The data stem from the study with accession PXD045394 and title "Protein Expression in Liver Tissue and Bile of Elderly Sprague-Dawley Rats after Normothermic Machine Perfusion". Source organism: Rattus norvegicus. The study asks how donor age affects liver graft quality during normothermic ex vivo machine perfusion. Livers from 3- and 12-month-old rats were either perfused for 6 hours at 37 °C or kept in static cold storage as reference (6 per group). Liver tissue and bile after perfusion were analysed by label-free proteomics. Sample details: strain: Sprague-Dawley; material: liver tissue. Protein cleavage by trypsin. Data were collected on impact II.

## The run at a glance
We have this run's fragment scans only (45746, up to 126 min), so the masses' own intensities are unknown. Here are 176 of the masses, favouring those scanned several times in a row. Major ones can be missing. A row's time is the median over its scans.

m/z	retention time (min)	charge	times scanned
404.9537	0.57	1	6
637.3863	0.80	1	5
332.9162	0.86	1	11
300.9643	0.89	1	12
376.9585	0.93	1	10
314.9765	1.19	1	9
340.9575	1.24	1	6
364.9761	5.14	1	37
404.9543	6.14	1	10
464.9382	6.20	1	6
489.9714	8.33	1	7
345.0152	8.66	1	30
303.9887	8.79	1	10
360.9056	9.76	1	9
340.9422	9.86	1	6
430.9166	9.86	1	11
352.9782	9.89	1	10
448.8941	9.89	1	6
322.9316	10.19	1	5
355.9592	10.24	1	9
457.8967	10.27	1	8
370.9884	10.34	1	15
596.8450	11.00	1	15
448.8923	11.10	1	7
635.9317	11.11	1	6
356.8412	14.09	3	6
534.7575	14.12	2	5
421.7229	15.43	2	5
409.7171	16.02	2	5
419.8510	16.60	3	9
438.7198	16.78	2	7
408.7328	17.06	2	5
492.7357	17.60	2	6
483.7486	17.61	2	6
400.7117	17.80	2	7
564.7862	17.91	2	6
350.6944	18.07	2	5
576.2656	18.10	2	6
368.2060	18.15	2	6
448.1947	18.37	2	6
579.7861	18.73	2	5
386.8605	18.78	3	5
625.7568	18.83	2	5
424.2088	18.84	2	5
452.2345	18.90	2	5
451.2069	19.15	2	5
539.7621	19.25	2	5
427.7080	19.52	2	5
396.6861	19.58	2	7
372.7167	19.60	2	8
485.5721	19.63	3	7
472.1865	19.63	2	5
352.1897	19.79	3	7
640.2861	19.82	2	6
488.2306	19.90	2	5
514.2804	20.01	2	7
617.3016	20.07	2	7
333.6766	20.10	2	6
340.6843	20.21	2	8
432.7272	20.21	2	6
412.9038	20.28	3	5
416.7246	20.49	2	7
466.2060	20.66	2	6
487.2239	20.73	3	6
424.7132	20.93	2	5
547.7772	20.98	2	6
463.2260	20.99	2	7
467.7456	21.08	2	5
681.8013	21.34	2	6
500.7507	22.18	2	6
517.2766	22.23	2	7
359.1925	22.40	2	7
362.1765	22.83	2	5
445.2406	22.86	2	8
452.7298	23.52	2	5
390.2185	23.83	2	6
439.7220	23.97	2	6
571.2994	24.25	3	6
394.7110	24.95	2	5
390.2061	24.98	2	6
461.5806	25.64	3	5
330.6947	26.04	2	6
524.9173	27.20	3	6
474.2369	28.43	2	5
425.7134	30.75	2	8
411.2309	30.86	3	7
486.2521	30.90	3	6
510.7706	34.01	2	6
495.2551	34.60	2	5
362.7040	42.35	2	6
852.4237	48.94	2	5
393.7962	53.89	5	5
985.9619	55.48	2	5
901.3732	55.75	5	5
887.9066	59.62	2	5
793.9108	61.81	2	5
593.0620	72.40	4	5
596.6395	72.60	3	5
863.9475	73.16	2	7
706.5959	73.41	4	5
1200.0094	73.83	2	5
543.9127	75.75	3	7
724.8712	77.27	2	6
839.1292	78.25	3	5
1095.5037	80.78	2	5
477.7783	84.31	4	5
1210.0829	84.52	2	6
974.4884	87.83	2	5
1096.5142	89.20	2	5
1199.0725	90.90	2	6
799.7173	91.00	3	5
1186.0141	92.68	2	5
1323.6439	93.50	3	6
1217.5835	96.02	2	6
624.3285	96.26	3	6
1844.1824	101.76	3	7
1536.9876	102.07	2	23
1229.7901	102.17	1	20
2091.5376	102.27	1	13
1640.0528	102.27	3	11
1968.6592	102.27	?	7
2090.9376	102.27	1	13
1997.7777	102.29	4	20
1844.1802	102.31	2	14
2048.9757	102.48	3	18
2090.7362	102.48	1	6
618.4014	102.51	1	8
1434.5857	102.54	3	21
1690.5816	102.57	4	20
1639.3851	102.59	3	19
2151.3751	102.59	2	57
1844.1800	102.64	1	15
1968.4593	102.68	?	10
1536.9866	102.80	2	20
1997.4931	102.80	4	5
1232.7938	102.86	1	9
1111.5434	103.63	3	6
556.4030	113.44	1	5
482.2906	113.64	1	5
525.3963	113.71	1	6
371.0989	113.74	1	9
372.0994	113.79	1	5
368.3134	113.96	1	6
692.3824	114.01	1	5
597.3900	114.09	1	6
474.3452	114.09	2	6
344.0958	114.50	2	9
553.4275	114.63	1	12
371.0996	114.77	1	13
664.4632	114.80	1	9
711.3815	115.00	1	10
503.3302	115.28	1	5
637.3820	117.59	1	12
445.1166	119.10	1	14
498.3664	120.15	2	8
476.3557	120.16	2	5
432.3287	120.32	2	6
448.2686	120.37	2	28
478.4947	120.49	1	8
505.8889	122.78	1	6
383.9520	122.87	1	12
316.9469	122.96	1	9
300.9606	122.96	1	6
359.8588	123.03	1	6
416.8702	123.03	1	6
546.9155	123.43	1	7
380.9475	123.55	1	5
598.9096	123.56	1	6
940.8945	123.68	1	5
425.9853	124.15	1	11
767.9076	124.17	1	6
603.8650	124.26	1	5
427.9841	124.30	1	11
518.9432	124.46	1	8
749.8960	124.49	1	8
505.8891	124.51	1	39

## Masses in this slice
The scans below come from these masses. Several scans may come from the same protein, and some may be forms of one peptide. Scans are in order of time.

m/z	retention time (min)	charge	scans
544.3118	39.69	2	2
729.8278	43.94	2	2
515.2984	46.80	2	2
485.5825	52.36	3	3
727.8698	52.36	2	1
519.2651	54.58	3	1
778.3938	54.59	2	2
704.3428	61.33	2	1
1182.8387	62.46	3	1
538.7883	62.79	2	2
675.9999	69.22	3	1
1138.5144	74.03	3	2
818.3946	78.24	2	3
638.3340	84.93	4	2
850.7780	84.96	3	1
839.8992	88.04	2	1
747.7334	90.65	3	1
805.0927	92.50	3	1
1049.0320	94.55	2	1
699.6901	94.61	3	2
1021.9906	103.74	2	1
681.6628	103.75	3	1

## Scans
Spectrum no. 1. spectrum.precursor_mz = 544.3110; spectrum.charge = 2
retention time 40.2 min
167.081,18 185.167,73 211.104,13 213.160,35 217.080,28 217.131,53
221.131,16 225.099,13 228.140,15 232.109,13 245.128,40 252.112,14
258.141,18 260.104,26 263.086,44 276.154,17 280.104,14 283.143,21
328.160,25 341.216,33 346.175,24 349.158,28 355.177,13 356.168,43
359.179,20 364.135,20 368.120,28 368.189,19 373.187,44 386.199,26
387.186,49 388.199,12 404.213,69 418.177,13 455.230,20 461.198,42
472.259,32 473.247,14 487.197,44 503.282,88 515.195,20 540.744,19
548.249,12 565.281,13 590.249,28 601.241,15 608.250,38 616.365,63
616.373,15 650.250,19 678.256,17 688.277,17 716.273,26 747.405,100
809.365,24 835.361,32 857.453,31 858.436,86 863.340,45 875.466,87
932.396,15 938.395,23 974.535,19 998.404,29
Fragment annotation: a2 (185.17), b2 (213.16), y2-H2O (258.14), QM internal (260.10), y2 (276.15), b3 (341.22), QML internal (373.19), y3-H2O (386.20), y3-NH3 (387.19), y3 (404.21), b4-NH3 (455.23), b4 (472.26), y4 (503.28), y5 (616.37), y6 (747.41), y7-H2O (857.45), y7-NH3 (858.44), y7 (875.47), y8 (974.54)
Assignment: IVQMLVQEK, secure

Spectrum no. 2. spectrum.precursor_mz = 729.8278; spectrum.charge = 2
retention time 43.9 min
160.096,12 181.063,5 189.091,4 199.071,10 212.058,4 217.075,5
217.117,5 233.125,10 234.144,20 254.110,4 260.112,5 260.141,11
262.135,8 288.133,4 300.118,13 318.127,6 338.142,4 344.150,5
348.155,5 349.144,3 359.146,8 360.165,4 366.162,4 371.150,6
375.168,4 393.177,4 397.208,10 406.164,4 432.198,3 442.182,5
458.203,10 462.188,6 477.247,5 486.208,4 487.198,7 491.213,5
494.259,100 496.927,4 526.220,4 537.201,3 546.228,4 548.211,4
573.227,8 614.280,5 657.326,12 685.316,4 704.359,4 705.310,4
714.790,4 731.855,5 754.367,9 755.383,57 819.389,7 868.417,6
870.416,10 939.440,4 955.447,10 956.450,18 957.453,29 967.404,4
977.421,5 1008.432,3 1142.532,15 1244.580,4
Fragment annotation: b2-H2O (199.07), y2-NH3 (217.12), y2 (234.14), b3-H2O (300.12), b3 (318.13), PYS internal (348.16), y3 (397.21), y4 (494.26), b5-H2O (573.23), y5 (657.33), y6 (754.37), y7 (868.42), y8 (955.45)
Assignment: ESTWSNPYPYSK, secure

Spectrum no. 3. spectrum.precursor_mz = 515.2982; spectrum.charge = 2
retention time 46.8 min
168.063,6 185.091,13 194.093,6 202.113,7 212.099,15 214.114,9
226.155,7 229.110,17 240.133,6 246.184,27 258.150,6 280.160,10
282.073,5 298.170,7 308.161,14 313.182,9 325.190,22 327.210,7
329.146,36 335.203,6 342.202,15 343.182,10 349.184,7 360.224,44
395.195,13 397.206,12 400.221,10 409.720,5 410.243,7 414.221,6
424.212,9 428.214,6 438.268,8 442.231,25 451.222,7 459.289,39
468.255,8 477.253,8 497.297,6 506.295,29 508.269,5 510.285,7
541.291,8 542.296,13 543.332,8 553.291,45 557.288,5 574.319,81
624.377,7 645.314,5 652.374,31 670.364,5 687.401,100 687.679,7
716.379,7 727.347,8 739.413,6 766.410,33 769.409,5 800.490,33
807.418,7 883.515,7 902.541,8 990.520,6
Fragment annotation: b2-H2O (212.10), y2 (246.18), b3-H2O (325.19), DVN internal (329.15), y6-H2O^2+ (335.20), ILD internal (342.20), y3 (360.22), DVNV internal (428.21), b4-H2O (438.27), LDVN internal (442.23), y4 (459.29), parent-H2O^2+ (506.30), b5-H2O (553.29), y5-NH3 (557.29), y5 (574.32), b6-H2O (652.37), b6 (670.36), y6 (687.40), b7-H2O (766.41), y7 (800.49), y8-H2O (883.52)
Assignment: QTILDVNVK, secure

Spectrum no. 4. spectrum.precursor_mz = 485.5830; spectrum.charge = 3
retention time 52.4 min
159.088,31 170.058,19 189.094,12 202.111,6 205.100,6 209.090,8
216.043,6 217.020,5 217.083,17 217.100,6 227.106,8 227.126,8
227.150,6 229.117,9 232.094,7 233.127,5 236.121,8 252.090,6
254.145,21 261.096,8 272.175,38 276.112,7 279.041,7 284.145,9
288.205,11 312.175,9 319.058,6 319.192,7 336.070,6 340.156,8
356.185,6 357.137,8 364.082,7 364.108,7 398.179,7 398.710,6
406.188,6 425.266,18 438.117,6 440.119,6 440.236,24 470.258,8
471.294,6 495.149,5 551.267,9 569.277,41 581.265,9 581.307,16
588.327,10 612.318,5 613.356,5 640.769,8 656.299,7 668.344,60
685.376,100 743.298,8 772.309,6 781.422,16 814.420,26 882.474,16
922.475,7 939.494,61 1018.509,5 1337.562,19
Fragment annotation: immonium W (159.09), b2 (217.08), y2 (312.18), y3 (440.24), y8^2+ (470.26), y4-H2O (551.27), y4 (569.28), b6-H2O (656.30), y5 (668.34), y6 (781.42), y7 (882.47), y8-NH3 (922.48), y8 (939.49)
Assignment: SEWIGTLVEQHR, secure

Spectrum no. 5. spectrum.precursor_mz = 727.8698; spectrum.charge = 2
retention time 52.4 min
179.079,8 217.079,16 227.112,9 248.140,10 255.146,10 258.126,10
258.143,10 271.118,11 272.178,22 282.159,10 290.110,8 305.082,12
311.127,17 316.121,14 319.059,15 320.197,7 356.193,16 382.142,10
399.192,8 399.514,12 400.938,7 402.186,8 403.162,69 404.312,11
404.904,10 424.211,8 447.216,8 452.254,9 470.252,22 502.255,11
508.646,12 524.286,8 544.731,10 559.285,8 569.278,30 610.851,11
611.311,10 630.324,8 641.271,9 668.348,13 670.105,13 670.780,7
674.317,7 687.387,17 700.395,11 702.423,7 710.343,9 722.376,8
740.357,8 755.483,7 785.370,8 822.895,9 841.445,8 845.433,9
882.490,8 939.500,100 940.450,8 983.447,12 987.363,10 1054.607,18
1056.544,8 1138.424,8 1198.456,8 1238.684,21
The same neutral mass as scan 4, in a different charge state and at about the same time. The peaks in common include that scan's b2, y4, y5, y7, y8 and y8^2+.
Fragment annotation: b2 (217.08), b3 (403.16), y8^2+ (470.25), y4 (569.28), y10-NH3^2+ (611.31), y5 (668.35), b6 (674.32), y7 (882.49), y8 (939.50), y10 (1238.68)
Assignment: SEWIGTLVEQHR, secure

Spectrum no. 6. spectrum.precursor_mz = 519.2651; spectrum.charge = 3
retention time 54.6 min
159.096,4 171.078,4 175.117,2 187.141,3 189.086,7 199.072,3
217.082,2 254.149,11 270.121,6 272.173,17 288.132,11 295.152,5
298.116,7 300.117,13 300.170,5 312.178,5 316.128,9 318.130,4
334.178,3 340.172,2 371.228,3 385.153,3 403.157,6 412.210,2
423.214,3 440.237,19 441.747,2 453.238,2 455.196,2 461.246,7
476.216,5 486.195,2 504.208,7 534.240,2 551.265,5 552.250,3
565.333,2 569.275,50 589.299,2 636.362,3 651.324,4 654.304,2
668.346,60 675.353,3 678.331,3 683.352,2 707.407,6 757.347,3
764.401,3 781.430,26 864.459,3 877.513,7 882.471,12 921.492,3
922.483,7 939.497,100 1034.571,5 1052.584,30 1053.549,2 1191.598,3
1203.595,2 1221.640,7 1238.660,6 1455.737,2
Relative to scan 4, this peptide measures about 101.05 Da heavier. Shared peaks include that scan's y2, y3, y4, y5, y6, y7 and y8. Moved by the same mass: that scan's b2 to 318.13 (b3 here).
Fragment annotation: b2-H2O (171.08), y1 (175.12), b2 (189.09), SE-H2O internal (199.07), SE internal (217.08), WI-CO internal (272.17), EW-CO internal (288.13), y2-NH3 (295.15), EW-H2O internal (298.12), b3-H2O (300.12), WI internal (300.17), y2 (312.18), EW internal (316.13), b3 (318.13), GTLV internal (371.23), SEW-H2O internal (385.15), SEW internal (403.16), y3-NH3 (423.21), y3 (440.24), y7^2+ (441.75), y8-H2O^2+ (461.25), a4 (476.22), b4-H2O (486.20), b4 (504.21), y4-H2O (551.27), y4-NH3 (552.25), y4 (569.28), y5-NH3 (651.32), y5 (668.35), y11-H2O^2+ (675.35), b7-H2O (757.35), y6-NH3 (764.40), y6 (781.43), y7-H2O (864.46), y7 (882.47), y8-H2O (921.49), y8-NH3 (922.48), y8 (939.50), y9-H2O (1034.57), y9 (1052.58), y10-NH3 (1221.64), y10 (1238.66)
Assignment: TSEWIGTLVEQHR, secure

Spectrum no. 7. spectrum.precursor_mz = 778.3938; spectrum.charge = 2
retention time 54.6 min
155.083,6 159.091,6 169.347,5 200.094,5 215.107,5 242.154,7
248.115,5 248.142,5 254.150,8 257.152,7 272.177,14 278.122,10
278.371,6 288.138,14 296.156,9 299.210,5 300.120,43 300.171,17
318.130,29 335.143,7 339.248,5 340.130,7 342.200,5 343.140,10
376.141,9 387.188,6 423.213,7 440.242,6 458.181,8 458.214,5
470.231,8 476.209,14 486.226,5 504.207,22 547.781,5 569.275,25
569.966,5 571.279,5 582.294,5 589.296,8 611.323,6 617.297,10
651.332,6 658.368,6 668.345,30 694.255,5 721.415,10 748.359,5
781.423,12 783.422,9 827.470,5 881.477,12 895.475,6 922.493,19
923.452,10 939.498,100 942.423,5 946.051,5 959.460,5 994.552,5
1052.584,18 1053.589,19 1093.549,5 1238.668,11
The same neutral mass as scan 6, in a different charge state and at about the same time. Recurring here: that scan's b4, y3, y4, y5, y6, y8, y9 and y10.
Fragment annotation: immonium W (159.09), WI-CO internal (272.18), b3-H2O (300.12), WI internal (300.17), b3 (318.13), LVE internal (342.20), y3-NH3 (423.21), y3 (440.24), b4 (504.21), y4 (569.28), a5 (589.30), y10-NH3^2+ (611.32), b5 (617.30), y5-NH3 (651.33), y5 (668.35), y6 (781.42), y8 (939.50), y9 (1052.58), y9 isotope (1053.59), y10 (1238.67)
Assignment: TSEWIGTLVEQHR, secure

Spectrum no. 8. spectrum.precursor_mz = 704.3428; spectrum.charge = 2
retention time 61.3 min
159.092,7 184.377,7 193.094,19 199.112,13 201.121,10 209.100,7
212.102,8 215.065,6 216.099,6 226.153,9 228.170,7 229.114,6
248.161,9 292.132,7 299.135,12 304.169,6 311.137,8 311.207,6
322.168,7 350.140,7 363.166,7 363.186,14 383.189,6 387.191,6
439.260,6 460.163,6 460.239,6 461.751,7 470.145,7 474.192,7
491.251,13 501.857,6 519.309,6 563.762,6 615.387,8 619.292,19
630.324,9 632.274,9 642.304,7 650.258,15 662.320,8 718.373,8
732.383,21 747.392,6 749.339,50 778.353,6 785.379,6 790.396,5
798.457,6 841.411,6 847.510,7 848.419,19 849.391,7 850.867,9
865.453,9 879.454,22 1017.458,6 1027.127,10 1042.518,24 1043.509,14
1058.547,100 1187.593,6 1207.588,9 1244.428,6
Fragment annotation: immonium W (159.09), a2 (193.09), y2-NH3 (201.12), b3 (350.14), y5 (662.32), y6 (749.34), y7 (848.42), y9 (1058.55), y10 (1187.59)
Assignment: GYEPLVSWEEAK, uncertain

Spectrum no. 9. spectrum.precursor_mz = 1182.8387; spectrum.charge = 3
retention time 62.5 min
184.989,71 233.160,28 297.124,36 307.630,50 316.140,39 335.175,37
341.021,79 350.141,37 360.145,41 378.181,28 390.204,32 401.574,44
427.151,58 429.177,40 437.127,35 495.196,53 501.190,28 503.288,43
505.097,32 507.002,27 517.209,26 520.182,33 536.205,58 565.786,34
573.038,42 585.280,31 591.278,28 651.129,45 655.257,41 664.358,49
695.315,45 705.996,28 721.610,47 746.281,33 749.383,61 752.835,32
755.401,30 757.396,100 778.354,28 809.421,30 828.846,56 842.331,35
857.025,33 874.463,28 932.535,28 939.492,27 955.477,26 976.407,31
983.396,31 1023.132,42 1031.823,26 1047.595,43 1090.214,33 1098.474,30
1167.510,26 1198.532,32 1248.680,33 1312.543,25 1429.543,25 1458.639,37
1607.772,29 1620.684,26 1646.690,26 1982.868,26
Fragment annotation: y3 (335.18), y13^2+ (695.32), y14^2+ (752.84), y7 (755.40), b9-H2O (842.33), y9 (955.48), b12-H2O (1198.53)
Assignment: QGSGSSQPMEVQEGYGFGTDDPYSSAEPHVSGMK, uncertain

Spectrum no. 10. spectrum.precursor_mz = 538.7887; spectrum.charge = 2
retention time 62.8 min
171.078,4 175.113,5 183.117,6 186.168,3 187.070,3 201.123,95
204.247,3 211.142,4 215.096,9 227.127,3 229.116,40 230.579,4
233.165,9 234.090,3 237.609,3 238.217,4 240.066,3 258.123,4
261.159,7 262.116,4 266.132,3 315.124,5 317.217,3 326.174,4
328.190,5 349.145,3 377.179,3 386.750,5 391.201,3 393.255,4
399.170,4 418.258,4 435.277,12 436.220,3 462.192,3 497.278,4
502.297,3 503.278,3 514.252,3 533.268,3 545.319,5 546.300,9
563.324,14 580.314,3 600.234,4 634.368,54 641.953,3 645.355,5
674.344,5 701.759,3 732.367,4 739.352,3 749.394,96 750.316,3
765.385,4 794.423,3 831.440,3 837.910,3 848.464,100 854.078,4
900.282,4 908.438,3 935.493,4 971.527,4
Fragment annotation: DA internal (187.07), a2 (201.12), b2 (229.12), FL-CO internal (233.17), FL internal (261.16), b3 (328.19), y3 (435.28), b5 (514.25), y4-H2O (545.32), y4-NH3 (546.30), y4 (563.32), y5 (634.37), y6-NH3 (732.37), y6 (749.39), y7-NH3 (831.44), y7 (848.46)
Assignment: DIVDAQFLR, secure

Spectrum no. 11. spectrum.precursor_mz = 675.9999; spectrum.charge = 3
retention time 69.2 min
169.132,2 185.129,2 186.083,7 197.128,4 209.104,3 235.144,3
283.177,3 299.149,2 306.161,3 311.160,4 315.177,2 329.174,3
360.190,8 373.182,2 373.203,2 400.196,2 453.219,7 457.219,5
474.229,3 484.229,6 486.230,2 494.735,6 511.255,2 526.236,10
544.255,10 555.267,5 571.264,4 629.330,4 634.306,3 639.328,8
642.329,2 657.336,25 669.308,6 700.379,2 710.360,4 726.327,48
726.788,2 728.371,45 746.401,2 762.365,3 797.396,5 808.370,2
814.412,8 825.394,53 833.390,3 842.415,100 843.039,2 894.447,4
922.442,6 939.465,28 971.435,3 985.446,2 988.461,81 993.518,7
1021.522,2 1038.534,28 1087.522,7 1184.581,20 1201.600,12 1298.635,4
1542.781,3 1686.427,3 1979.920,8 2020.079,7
Fragment annotation: PV-CO internal (169.13), IA internal (185.13), PV internal (197.13), b2 (209.10), b6^2+ (329.17), PVY internal (360.19), AAWA internal (400.20), b4 (457.22), y4 (484.23), y9-NH3^2+ (486.23), y9^2+ (494.74), b10-NH3^2+ (511.26), b5-H2O (526.24), b5 (544.26), y5 (555.27), b6-H2O (639.33), b12-NH3^2+ (642.33), b6 (657.34), y6 (669.31), a7 (700.38), b7-H2O (710.36), y7 (726.33), b7 (728.37), y8-NH3 (808.37), y8 (825.39), b8 (842.42), b9-NH3 (922.44), b9 (939.47), y9-NH3 (971.44), y9 (988.46), b10-NH3 (1021.52), b10 (1038.53), y10 (1087.52), y11 (1184.58), b11 (1201.60), y12 (1298.64), b15 (1542.78)
Assignment: HATFSIANPVYVGNAAWAH, secure

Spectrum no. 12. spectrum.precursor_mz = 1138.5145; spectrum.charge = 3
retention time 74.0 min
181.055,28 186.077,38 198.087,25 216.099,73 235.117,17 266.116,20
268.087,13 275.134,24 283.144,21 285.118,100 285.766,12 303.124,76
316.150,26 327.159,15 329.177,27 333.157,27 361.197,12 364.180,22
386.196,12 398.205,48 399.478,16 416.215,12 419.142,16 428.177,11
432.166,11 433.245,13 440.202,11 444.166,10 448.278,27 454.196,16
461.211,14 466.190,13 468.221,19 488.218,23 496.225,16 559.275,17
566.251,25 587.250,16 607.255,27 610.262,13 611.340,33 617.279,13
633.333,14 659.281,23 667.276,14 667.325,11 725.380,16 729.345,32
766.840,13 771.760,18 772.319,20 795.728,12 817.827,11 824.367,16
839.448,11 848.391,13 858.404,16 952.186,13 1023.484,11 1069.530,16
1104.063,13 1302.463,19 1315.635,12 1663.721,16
Fragment annotation: b2-H2O (198.09), b2 (216.10), a3 (275.13), b3-H2O (285.12), ISD internal (316.15), GQF internal (333.16), b4-H2O (398.21), b4 (416.22), SDDT internal (419.14), y4 (448.28), QGQF internal (461.21), y5 (611.34), y6 (725.38), b7 (729.35), b8-H2O (858.40), b11 (1315.64)
Assignment: SQSIQGQFYYISDDTPHQSYDDLNYTLSK, probable

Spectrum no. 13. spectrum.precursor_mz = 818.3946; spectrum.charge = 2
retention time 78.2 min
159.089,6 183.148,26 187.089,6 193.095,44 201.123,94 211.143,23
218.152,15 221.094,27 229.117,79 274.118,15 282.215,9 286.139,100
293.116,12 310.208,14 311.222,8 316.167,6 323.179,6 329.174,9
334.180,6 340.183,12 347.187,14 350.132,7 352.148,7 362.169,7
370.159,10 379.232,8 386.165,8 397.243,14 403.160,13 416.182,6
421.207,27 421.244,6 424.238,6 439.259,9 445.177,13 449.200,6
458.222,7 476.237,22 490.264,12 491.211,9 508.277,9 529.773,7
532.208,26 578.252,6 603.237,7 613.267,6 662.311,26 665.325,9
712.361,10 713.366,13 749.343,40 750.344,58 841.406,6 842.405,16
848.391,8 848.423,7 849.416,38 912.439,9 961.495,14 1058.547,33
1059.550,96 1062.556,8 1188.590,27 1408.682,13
Fragment annotation: a2 (201.12), y2 (218.15), b2 (229.12), b3 (286.14), EPL internal (340.18), y3 (347.19), GYE internal (350.13), PLVS internal (397.24), SWE internal (403.16), a4 (421.21), b4 (449.20), y4-H2O (458.22), y4 (476.24), y9^2+ (529.77), b5 (578.25), y5 (662.31), PLVSWE internal (712.36), y6 (749.34), y7 (848.42), y8 (961.50), y9 (1058.55)
Assignment: DLGYEPLVSWEEAK, secure

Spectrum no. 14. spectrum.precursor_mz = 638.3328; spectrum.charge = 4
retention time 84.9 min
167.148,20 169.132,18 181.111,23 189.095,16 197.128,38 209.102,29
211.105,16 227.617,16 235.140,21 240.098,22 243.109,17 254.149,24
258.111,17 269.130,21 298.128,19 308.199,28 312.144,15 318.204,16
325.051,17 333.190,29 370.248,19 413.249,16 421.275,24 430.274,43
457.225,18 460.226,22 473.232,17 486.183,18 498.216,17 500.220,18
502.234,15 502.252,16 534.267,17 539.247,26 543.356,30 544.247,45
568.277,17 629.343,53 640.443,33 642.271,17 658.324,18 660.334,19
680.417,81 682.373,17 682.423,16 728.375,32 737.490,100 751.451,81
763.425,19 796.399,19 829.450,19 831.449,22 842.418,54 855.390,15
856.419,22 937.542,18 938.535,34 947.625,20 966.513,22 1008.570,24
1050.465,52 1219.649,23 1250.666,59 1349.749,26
Compared with scan 11, this peptide measures about 524.32 Da heavier. Shared peaks include that scan's b2, b4, b5, b7 and b8. Shifted by that mass: scan 11's y4 to 1008.57 (y9 here), y7 to 1250.67 (y12 here).
Fragment annotation: a2 (181.11), b2 (209.10), GNA internal (243.11), y4-NH3 (413.25), y4 (430.27), b4 (457.23), y5 (543.36), b5 (544.25), y6 (680.42), b7 (728.38), y7 (751.45), b8 (842.42), y8 (937.54), y9 (1008.57), y12 (1250.67), y13 (1349.75)
Assignment: HATFSIANPVYVGNAAWAHILAAR, secure

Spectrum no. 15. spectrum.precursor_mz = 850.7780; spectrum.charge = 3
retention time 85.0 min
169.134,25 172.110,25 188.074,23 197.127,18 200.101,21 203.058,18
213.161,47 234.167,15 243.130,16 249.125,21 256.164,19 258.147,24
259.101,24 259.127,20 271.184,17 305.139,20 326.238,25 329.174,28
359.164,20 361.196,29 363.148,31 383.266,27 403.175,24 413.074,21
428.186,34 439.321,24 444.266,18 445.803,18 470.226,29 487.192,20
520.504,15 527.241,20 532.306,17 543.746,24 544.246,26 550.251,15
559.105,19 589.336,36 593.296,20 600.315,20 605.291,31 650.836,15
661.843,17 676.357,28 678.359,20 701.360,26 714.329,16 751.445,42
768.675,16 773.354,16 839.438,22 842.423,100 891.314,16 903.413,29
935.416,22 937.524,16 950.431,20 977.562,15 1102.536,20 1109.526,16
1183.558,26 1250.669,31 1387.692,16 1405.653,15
Same neutral mass as scan 14, in a different charge state and at about the same time. Recurring here: scan 14's b5, b8, y7, y8 and y12.
Fragment annotation: b6^2+ (329.17), b5 (544.25), b12^2+ (650.84), y7 (751.45), b8 (842.42), y8 (937.52), y12 (1250.67)
Assignment: HATFSIANPVYVGNAAWAHILAAR, probable

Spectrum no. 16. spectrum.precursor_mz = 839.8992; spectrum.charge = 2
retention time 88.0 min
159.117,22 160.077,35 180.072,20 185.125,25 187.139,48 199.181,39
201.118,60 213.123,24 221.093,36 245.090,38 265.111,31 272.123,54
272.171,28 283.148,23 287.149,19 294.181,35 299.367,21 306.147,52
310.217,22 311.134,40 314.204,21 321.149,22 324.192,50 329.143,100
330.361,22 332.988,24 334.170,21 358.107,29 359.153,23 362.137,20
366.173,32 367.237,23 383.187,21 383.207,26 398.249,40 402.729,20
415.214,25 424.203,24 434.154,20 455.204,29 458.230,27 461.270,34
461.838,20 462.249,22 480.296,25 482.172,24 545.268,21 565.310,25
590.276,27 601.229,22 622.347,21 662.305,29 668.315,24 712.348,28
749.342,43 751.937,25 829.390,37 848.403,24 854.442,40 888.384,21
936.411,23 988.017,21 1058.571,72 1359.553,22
Fragment annotation: y2-NH3 (201.12), b2 (272.12), b3-H2O (311.13), b3 (329.14), y4-H2O (458.23), y5 (662.31), y6 (749.34), y7 (848.40), y9 (1058.57)
Assignment: (carb)-DLGYEPLVSWEEAK, outside chance

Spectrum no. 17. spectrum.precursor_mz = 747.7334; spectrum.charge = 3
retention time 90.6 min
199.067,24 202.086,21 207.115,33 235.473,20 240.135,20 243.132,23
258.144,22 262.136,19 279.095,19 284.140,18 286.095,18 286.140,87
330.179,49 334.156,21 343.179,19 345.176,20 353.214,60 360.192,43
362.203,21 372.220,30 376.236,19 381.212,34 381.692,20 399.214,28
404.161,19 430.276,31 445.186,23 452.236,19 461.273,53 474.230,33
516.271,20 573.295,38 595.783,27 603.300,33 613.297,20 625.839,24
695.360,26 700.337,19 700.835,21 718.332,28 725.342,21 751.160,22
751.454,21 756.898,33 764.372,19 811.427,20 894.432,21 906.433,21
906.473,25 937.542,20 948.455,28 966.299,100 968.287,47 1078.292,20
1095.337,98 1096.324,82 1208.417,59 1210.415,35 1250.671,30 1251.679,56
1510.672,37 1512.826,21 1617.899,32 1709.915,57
Against scan 14, this peptide measures about 309.12 Da lighter. Recurring here: that scan's y4, y7, y8 and y12.
Fragment annotation: a2 (207.12), b3-H2O (330.18), y7^2+ (376.24), y4 (430.28), b6-NH3 (613.30), y12^2+ (625.84), y7 (751.45), y14^2+ (756.90), b17^2+ (906.47), y8 (937.54), y12 (1250.67), y14 (1512.83)
Assignment: FSIANPVYVGNAAWAHILAAR, favoured

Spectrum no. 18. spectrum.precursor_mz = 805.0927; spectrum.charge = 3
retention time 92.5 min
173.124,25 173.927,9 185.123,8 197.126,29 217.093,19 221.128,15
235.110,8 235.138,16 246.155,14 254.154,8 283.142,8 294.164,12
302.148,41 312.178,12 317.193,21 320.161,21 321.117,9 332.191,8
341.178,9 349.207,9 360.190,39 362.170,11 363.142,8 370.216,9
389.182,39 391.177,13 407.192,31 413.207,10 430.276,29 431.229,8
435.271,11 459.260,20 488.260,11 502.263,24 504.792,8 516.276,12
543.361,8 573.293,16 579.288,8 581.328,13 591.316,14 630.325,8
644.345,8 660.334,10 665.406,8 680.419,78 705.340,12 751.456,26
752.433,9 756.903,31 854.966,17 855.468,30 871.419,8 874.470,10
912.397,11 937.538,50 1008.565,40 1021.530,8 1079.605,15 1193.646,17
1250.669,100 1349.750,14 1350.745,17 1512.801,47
Against scan 14, the neutral mass is about 137.05 Da lighter. Recurring here: that scan's y4, y5, y6, y7, y8, y9, y12 and y13. Shifted by that mass: that scan's b5 to 407.19 (b4 here), b7 to 591.32 (b6 here).
Fragment annotation: FS internal (235.11), y2 (246.16), ANP internal (283.14), b3-H2O (302.15), y3 (317.19), b3 (320.16), PVY internal (360.19), b4-H2O (389.18), b4 (407.19), y4 (430.28), AHIL internal (435.27), PVYV internal (459.26), b5-H2O (502.26), y9^2+ (504.79), y5 (543.36), b6-H2O (573.29), b6 (591.32), PVYVGN internal (630.33), y6 (680.42), y7 (751.46), y14^2+ (756.90), y16^2+ (854.97), y16^2+ isotope (855.47), y8 (937.54), y9 (1008.57), y10 (1079.61), y11 (1193.65), y12 (1250.67), y13 (1349.75), y13 isotope (1350.75), y14 (1512.80)
Assignment: ATFSIANPVYVGNAAWAHILAAR, secure

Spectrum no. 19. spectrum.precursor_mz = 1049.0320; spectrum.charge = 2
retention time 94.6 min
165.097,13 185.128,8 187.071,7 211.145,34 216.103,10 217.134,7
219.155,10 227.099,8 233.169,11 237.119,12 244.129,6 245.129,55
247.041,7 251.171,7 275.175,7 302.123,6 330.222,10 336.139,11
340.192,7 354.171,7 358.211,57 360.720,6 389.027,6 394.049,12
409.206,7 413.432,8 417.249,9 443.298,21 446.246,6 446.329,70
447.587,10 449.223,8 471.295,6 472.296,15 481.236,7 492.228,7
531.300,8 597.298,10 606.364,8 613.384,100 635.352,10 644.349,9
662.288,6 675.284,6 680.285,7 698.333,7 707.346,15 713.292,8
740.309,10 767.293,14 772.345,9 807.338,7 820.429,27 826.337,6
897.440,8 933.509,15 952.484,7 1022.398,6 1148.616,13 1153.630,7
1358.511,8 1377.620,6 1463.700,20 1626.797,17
Fragment annotation: b2 (211.15), a3 (330.22), b3 (358.21), b4 (471.30), y9^2+ (531.30), y6 (707.35), b7 (820.43), y8 (933.51), y10 (1148.62), y13 (1463.70), y14 (1626.80)
Assignment: LPFIYGEESQIISTMVNR, secure

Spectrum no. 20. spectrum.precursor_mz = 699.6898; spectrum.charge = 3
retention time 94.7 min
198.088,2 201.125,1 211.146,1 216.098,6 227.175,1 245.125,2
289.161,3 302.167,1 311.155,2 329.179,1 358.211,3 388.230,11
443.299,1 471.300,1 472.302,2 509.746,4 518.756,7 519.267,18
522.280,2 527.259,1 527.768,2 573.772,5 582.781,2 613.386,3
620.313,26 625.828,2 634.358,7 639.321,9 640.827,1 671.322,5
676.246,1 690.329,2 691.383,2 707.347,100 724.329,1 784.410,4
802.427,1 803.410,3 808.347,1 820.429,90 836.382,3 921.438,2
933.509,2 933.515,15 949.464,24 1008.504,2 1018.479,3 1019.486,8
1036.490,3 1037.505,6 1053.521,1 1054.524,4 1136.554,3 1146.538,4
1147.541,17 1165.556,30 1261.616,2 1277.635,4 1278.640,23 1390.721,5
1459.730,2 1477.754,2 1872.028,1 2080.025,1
The same neutral mass as scan 19, at another charge and at about the same time. Recurring here: scan 19's b2, b3, b4, b7, y6 and y8.
Fragment annotation: SQ-H2O internal (198.09), b2 (211.15), SQ internal (216.10), II internal (227.18), y2 (289.16), IST internal (302.17), SQI internal (329.18), b3 (358.21), y3 (388.23), a4 (443.30), b4 (471.30), y4 (519.27), y9-H2O^2+ (522.28), y5 (620.31), b5 (634.36), y11^2+ (639.32), y6-NH3 (690.33), b6 (691.38), y6 (707.35), y7-NH3 (803.41), b7 (820.43), y8 (933.52), b8 (949.46), a9 (1008.50), b9-H2O (1018.48), b9 (1036.49), b10-H2O (1146.54), b10-NH3 (1147.54), b11 (1277.64), b12 (1390.72), b13-H2O (1459.73), b13 (1477.75)
Assignment: LPFIYGEESQIISTMVNR, secure

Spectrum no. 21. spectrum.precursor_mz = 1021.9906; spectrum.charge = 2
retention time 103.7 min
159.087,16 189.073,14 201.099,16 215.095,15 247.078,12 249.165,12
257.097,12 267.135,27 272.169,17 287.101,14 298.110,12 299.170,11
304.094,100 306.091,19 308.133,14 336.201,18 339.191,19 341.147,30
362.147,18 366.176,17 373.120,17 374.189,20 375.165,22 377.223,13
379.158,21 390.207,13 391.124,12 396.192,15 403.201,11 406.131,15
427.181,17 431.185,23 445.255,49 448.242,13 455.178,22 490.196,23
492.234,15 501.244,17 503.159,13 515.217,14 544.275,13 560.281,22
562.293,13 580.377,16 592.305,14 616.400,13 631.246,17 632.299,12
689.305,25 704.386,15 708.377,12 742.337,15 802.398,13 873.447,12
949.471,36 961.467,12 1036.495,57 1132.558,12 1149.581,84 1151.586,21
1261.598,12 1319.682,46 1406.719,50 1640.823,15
Fragment annotation: b2 (189.07), b3 (304.09), SFSG internal (379.16), y4 (445.26), b5 (490.20), y5 (560.28), y7 (802.40), y8 (949.47), y9 (1036.50), y10-NH3 (1132.56), y10 (1149.58), y12 (1319.68), y13 (1406.72), y15 (1640.82)
Assignment: GMDVSFSGILSFIEDAAQR, secure

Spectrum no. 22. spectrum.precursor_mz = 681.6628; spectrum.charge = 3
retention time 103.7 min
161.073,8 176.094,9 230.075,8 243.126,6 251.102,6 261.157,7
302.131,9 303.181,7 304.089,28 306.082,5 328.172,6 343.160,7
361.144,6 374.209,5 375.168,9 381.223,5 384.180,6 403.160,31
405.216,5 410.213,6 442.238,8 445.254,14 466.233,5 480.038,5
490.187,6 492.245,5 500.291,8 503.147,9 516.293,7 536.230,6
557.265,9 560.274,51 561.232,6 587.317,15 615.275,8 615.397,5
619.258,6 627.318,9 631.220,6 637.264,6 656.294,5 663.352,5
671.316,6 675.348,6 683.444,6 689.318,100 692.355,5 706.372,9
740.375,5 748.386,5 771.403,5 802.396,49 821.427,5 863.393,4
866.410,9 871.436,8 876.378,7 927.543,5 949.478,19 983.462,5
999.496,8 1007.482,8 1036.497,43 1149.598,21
Same neutral mass as scan 21, at another charge and at about the same time. Recurring here: scan 21's b3, b5, y4, y5, y7, y8, y9 and y10.
Fragment annotation: a2 (161.07), FI internal (261.16), DVS internal (302.13), y2 (303.18), b3 (304.09), y3 (374.21), a4 (375.17), b4 (403.16), y4 (445.25), y8-H2O^2+ (466.23), b5 (490.19), y5 (560.27), b6-H2O (619.26), b6 (637.26), y6-H2O (671.32), y6 (689.32), y7 (802.40), b9-H2O (876.38), y8 (949.48), b10 (1007.48), y9 (1036.50), y10 (1149.60)
Assignment: GMDVSFSGILSFIEDAAQR, secure

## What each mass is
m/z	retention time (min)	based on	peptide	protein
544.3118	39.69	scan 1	IVQMLVQEK	Hsd3b5
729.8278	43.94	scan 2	ESTWSNPYPYSK	Hsd3b5 (or a close relative)
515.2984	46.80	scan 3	QTILDVNVK	Hsd3b5
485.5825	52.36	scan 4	SEWIGTLVEQHR	Hsd3b5 (or a close relative)
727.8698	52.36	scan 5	SEWIGTLVEQHR	Hsd3b5 (or a close relative)
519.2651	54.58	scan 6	TSEWIGTLVEQHR	Hsd3b5 (or a close relative)
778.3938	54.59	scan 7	TSEWIGTLVEQHR	Hsd3b5 (or a close relative)
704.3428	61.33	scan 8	GYEPLVSWEEAK (uncertain)	Hsd3b5 (or a close relative), if the peptide is right
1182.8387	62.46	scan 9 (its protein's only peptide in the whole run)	QGSGSSQPMEVQEGYGFGTDDPYSSAEPHVSGMK (uncertain)	Trim28, if the peptide is right (rests on one peptide)
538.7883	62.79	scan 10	DIVDAQFLR	Hsd3b5
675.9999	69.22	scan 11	HATFSIANPVYVGNAAWAH	Hsd3b5
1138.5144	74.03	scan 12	SQSIQGQFYYISDDTPHQSYDDLNYTLSK	Hsd3b5
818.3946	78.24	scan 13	DLGYEPLVSWEEAK	Hsd3b5 (or a close relative)
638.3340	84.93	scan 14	HATFSIANPVYVGNAAWAHILAAR	Hsd3b5
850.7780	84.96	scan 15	HATFSIANPVYVGNAAWAHILAAR	Hsd3b5
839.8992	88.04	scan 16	(carb)-DLGYEPLVSWEEAK (only a guess)	Hsd3b5 (or a close relative), if the peptide is right
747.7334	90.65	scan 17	FSIANPVYVGNAAWAHILAAR (uncertain)	Hsd3b5, if the peptide is right
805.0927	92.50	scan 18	ATFSIANPVYVGNAAWAHILAAR	Hsd3b5
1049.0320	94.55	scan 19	LPFIYGEESQIISTMVNR	Hsd3b5
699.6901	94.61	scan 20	LPFIYGEESQIISTMVNR	Hsd3b5
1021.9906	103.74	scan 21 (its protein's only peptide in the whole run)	GMDVSFSGILSFIEDAAQR	Osgep (rests on one peptide)
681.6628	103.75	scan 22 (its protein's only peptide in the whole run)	GMDVSFSGILSFIEDAAQR	Osgep (rests on one peptide)

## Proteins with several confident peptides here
- Scans 1, 2, 3, 4, 5, 6, 7, 10, 11, 12, 13, 14, 15, 18, 19 and 20: 12 peptides of NADPH-dependent 3-keto-steroid reductase Hsd3b5 (Hsd3b5, P27364). These scans cover residues 19-27, 62-70, 95-103, 148-159, 187-204, 215-238, 246-274, 337-350 and 353-365 of its 373 residues. 4 of the peptides could also come from a close relative. Scans 8, 16 and 17 may belong here too.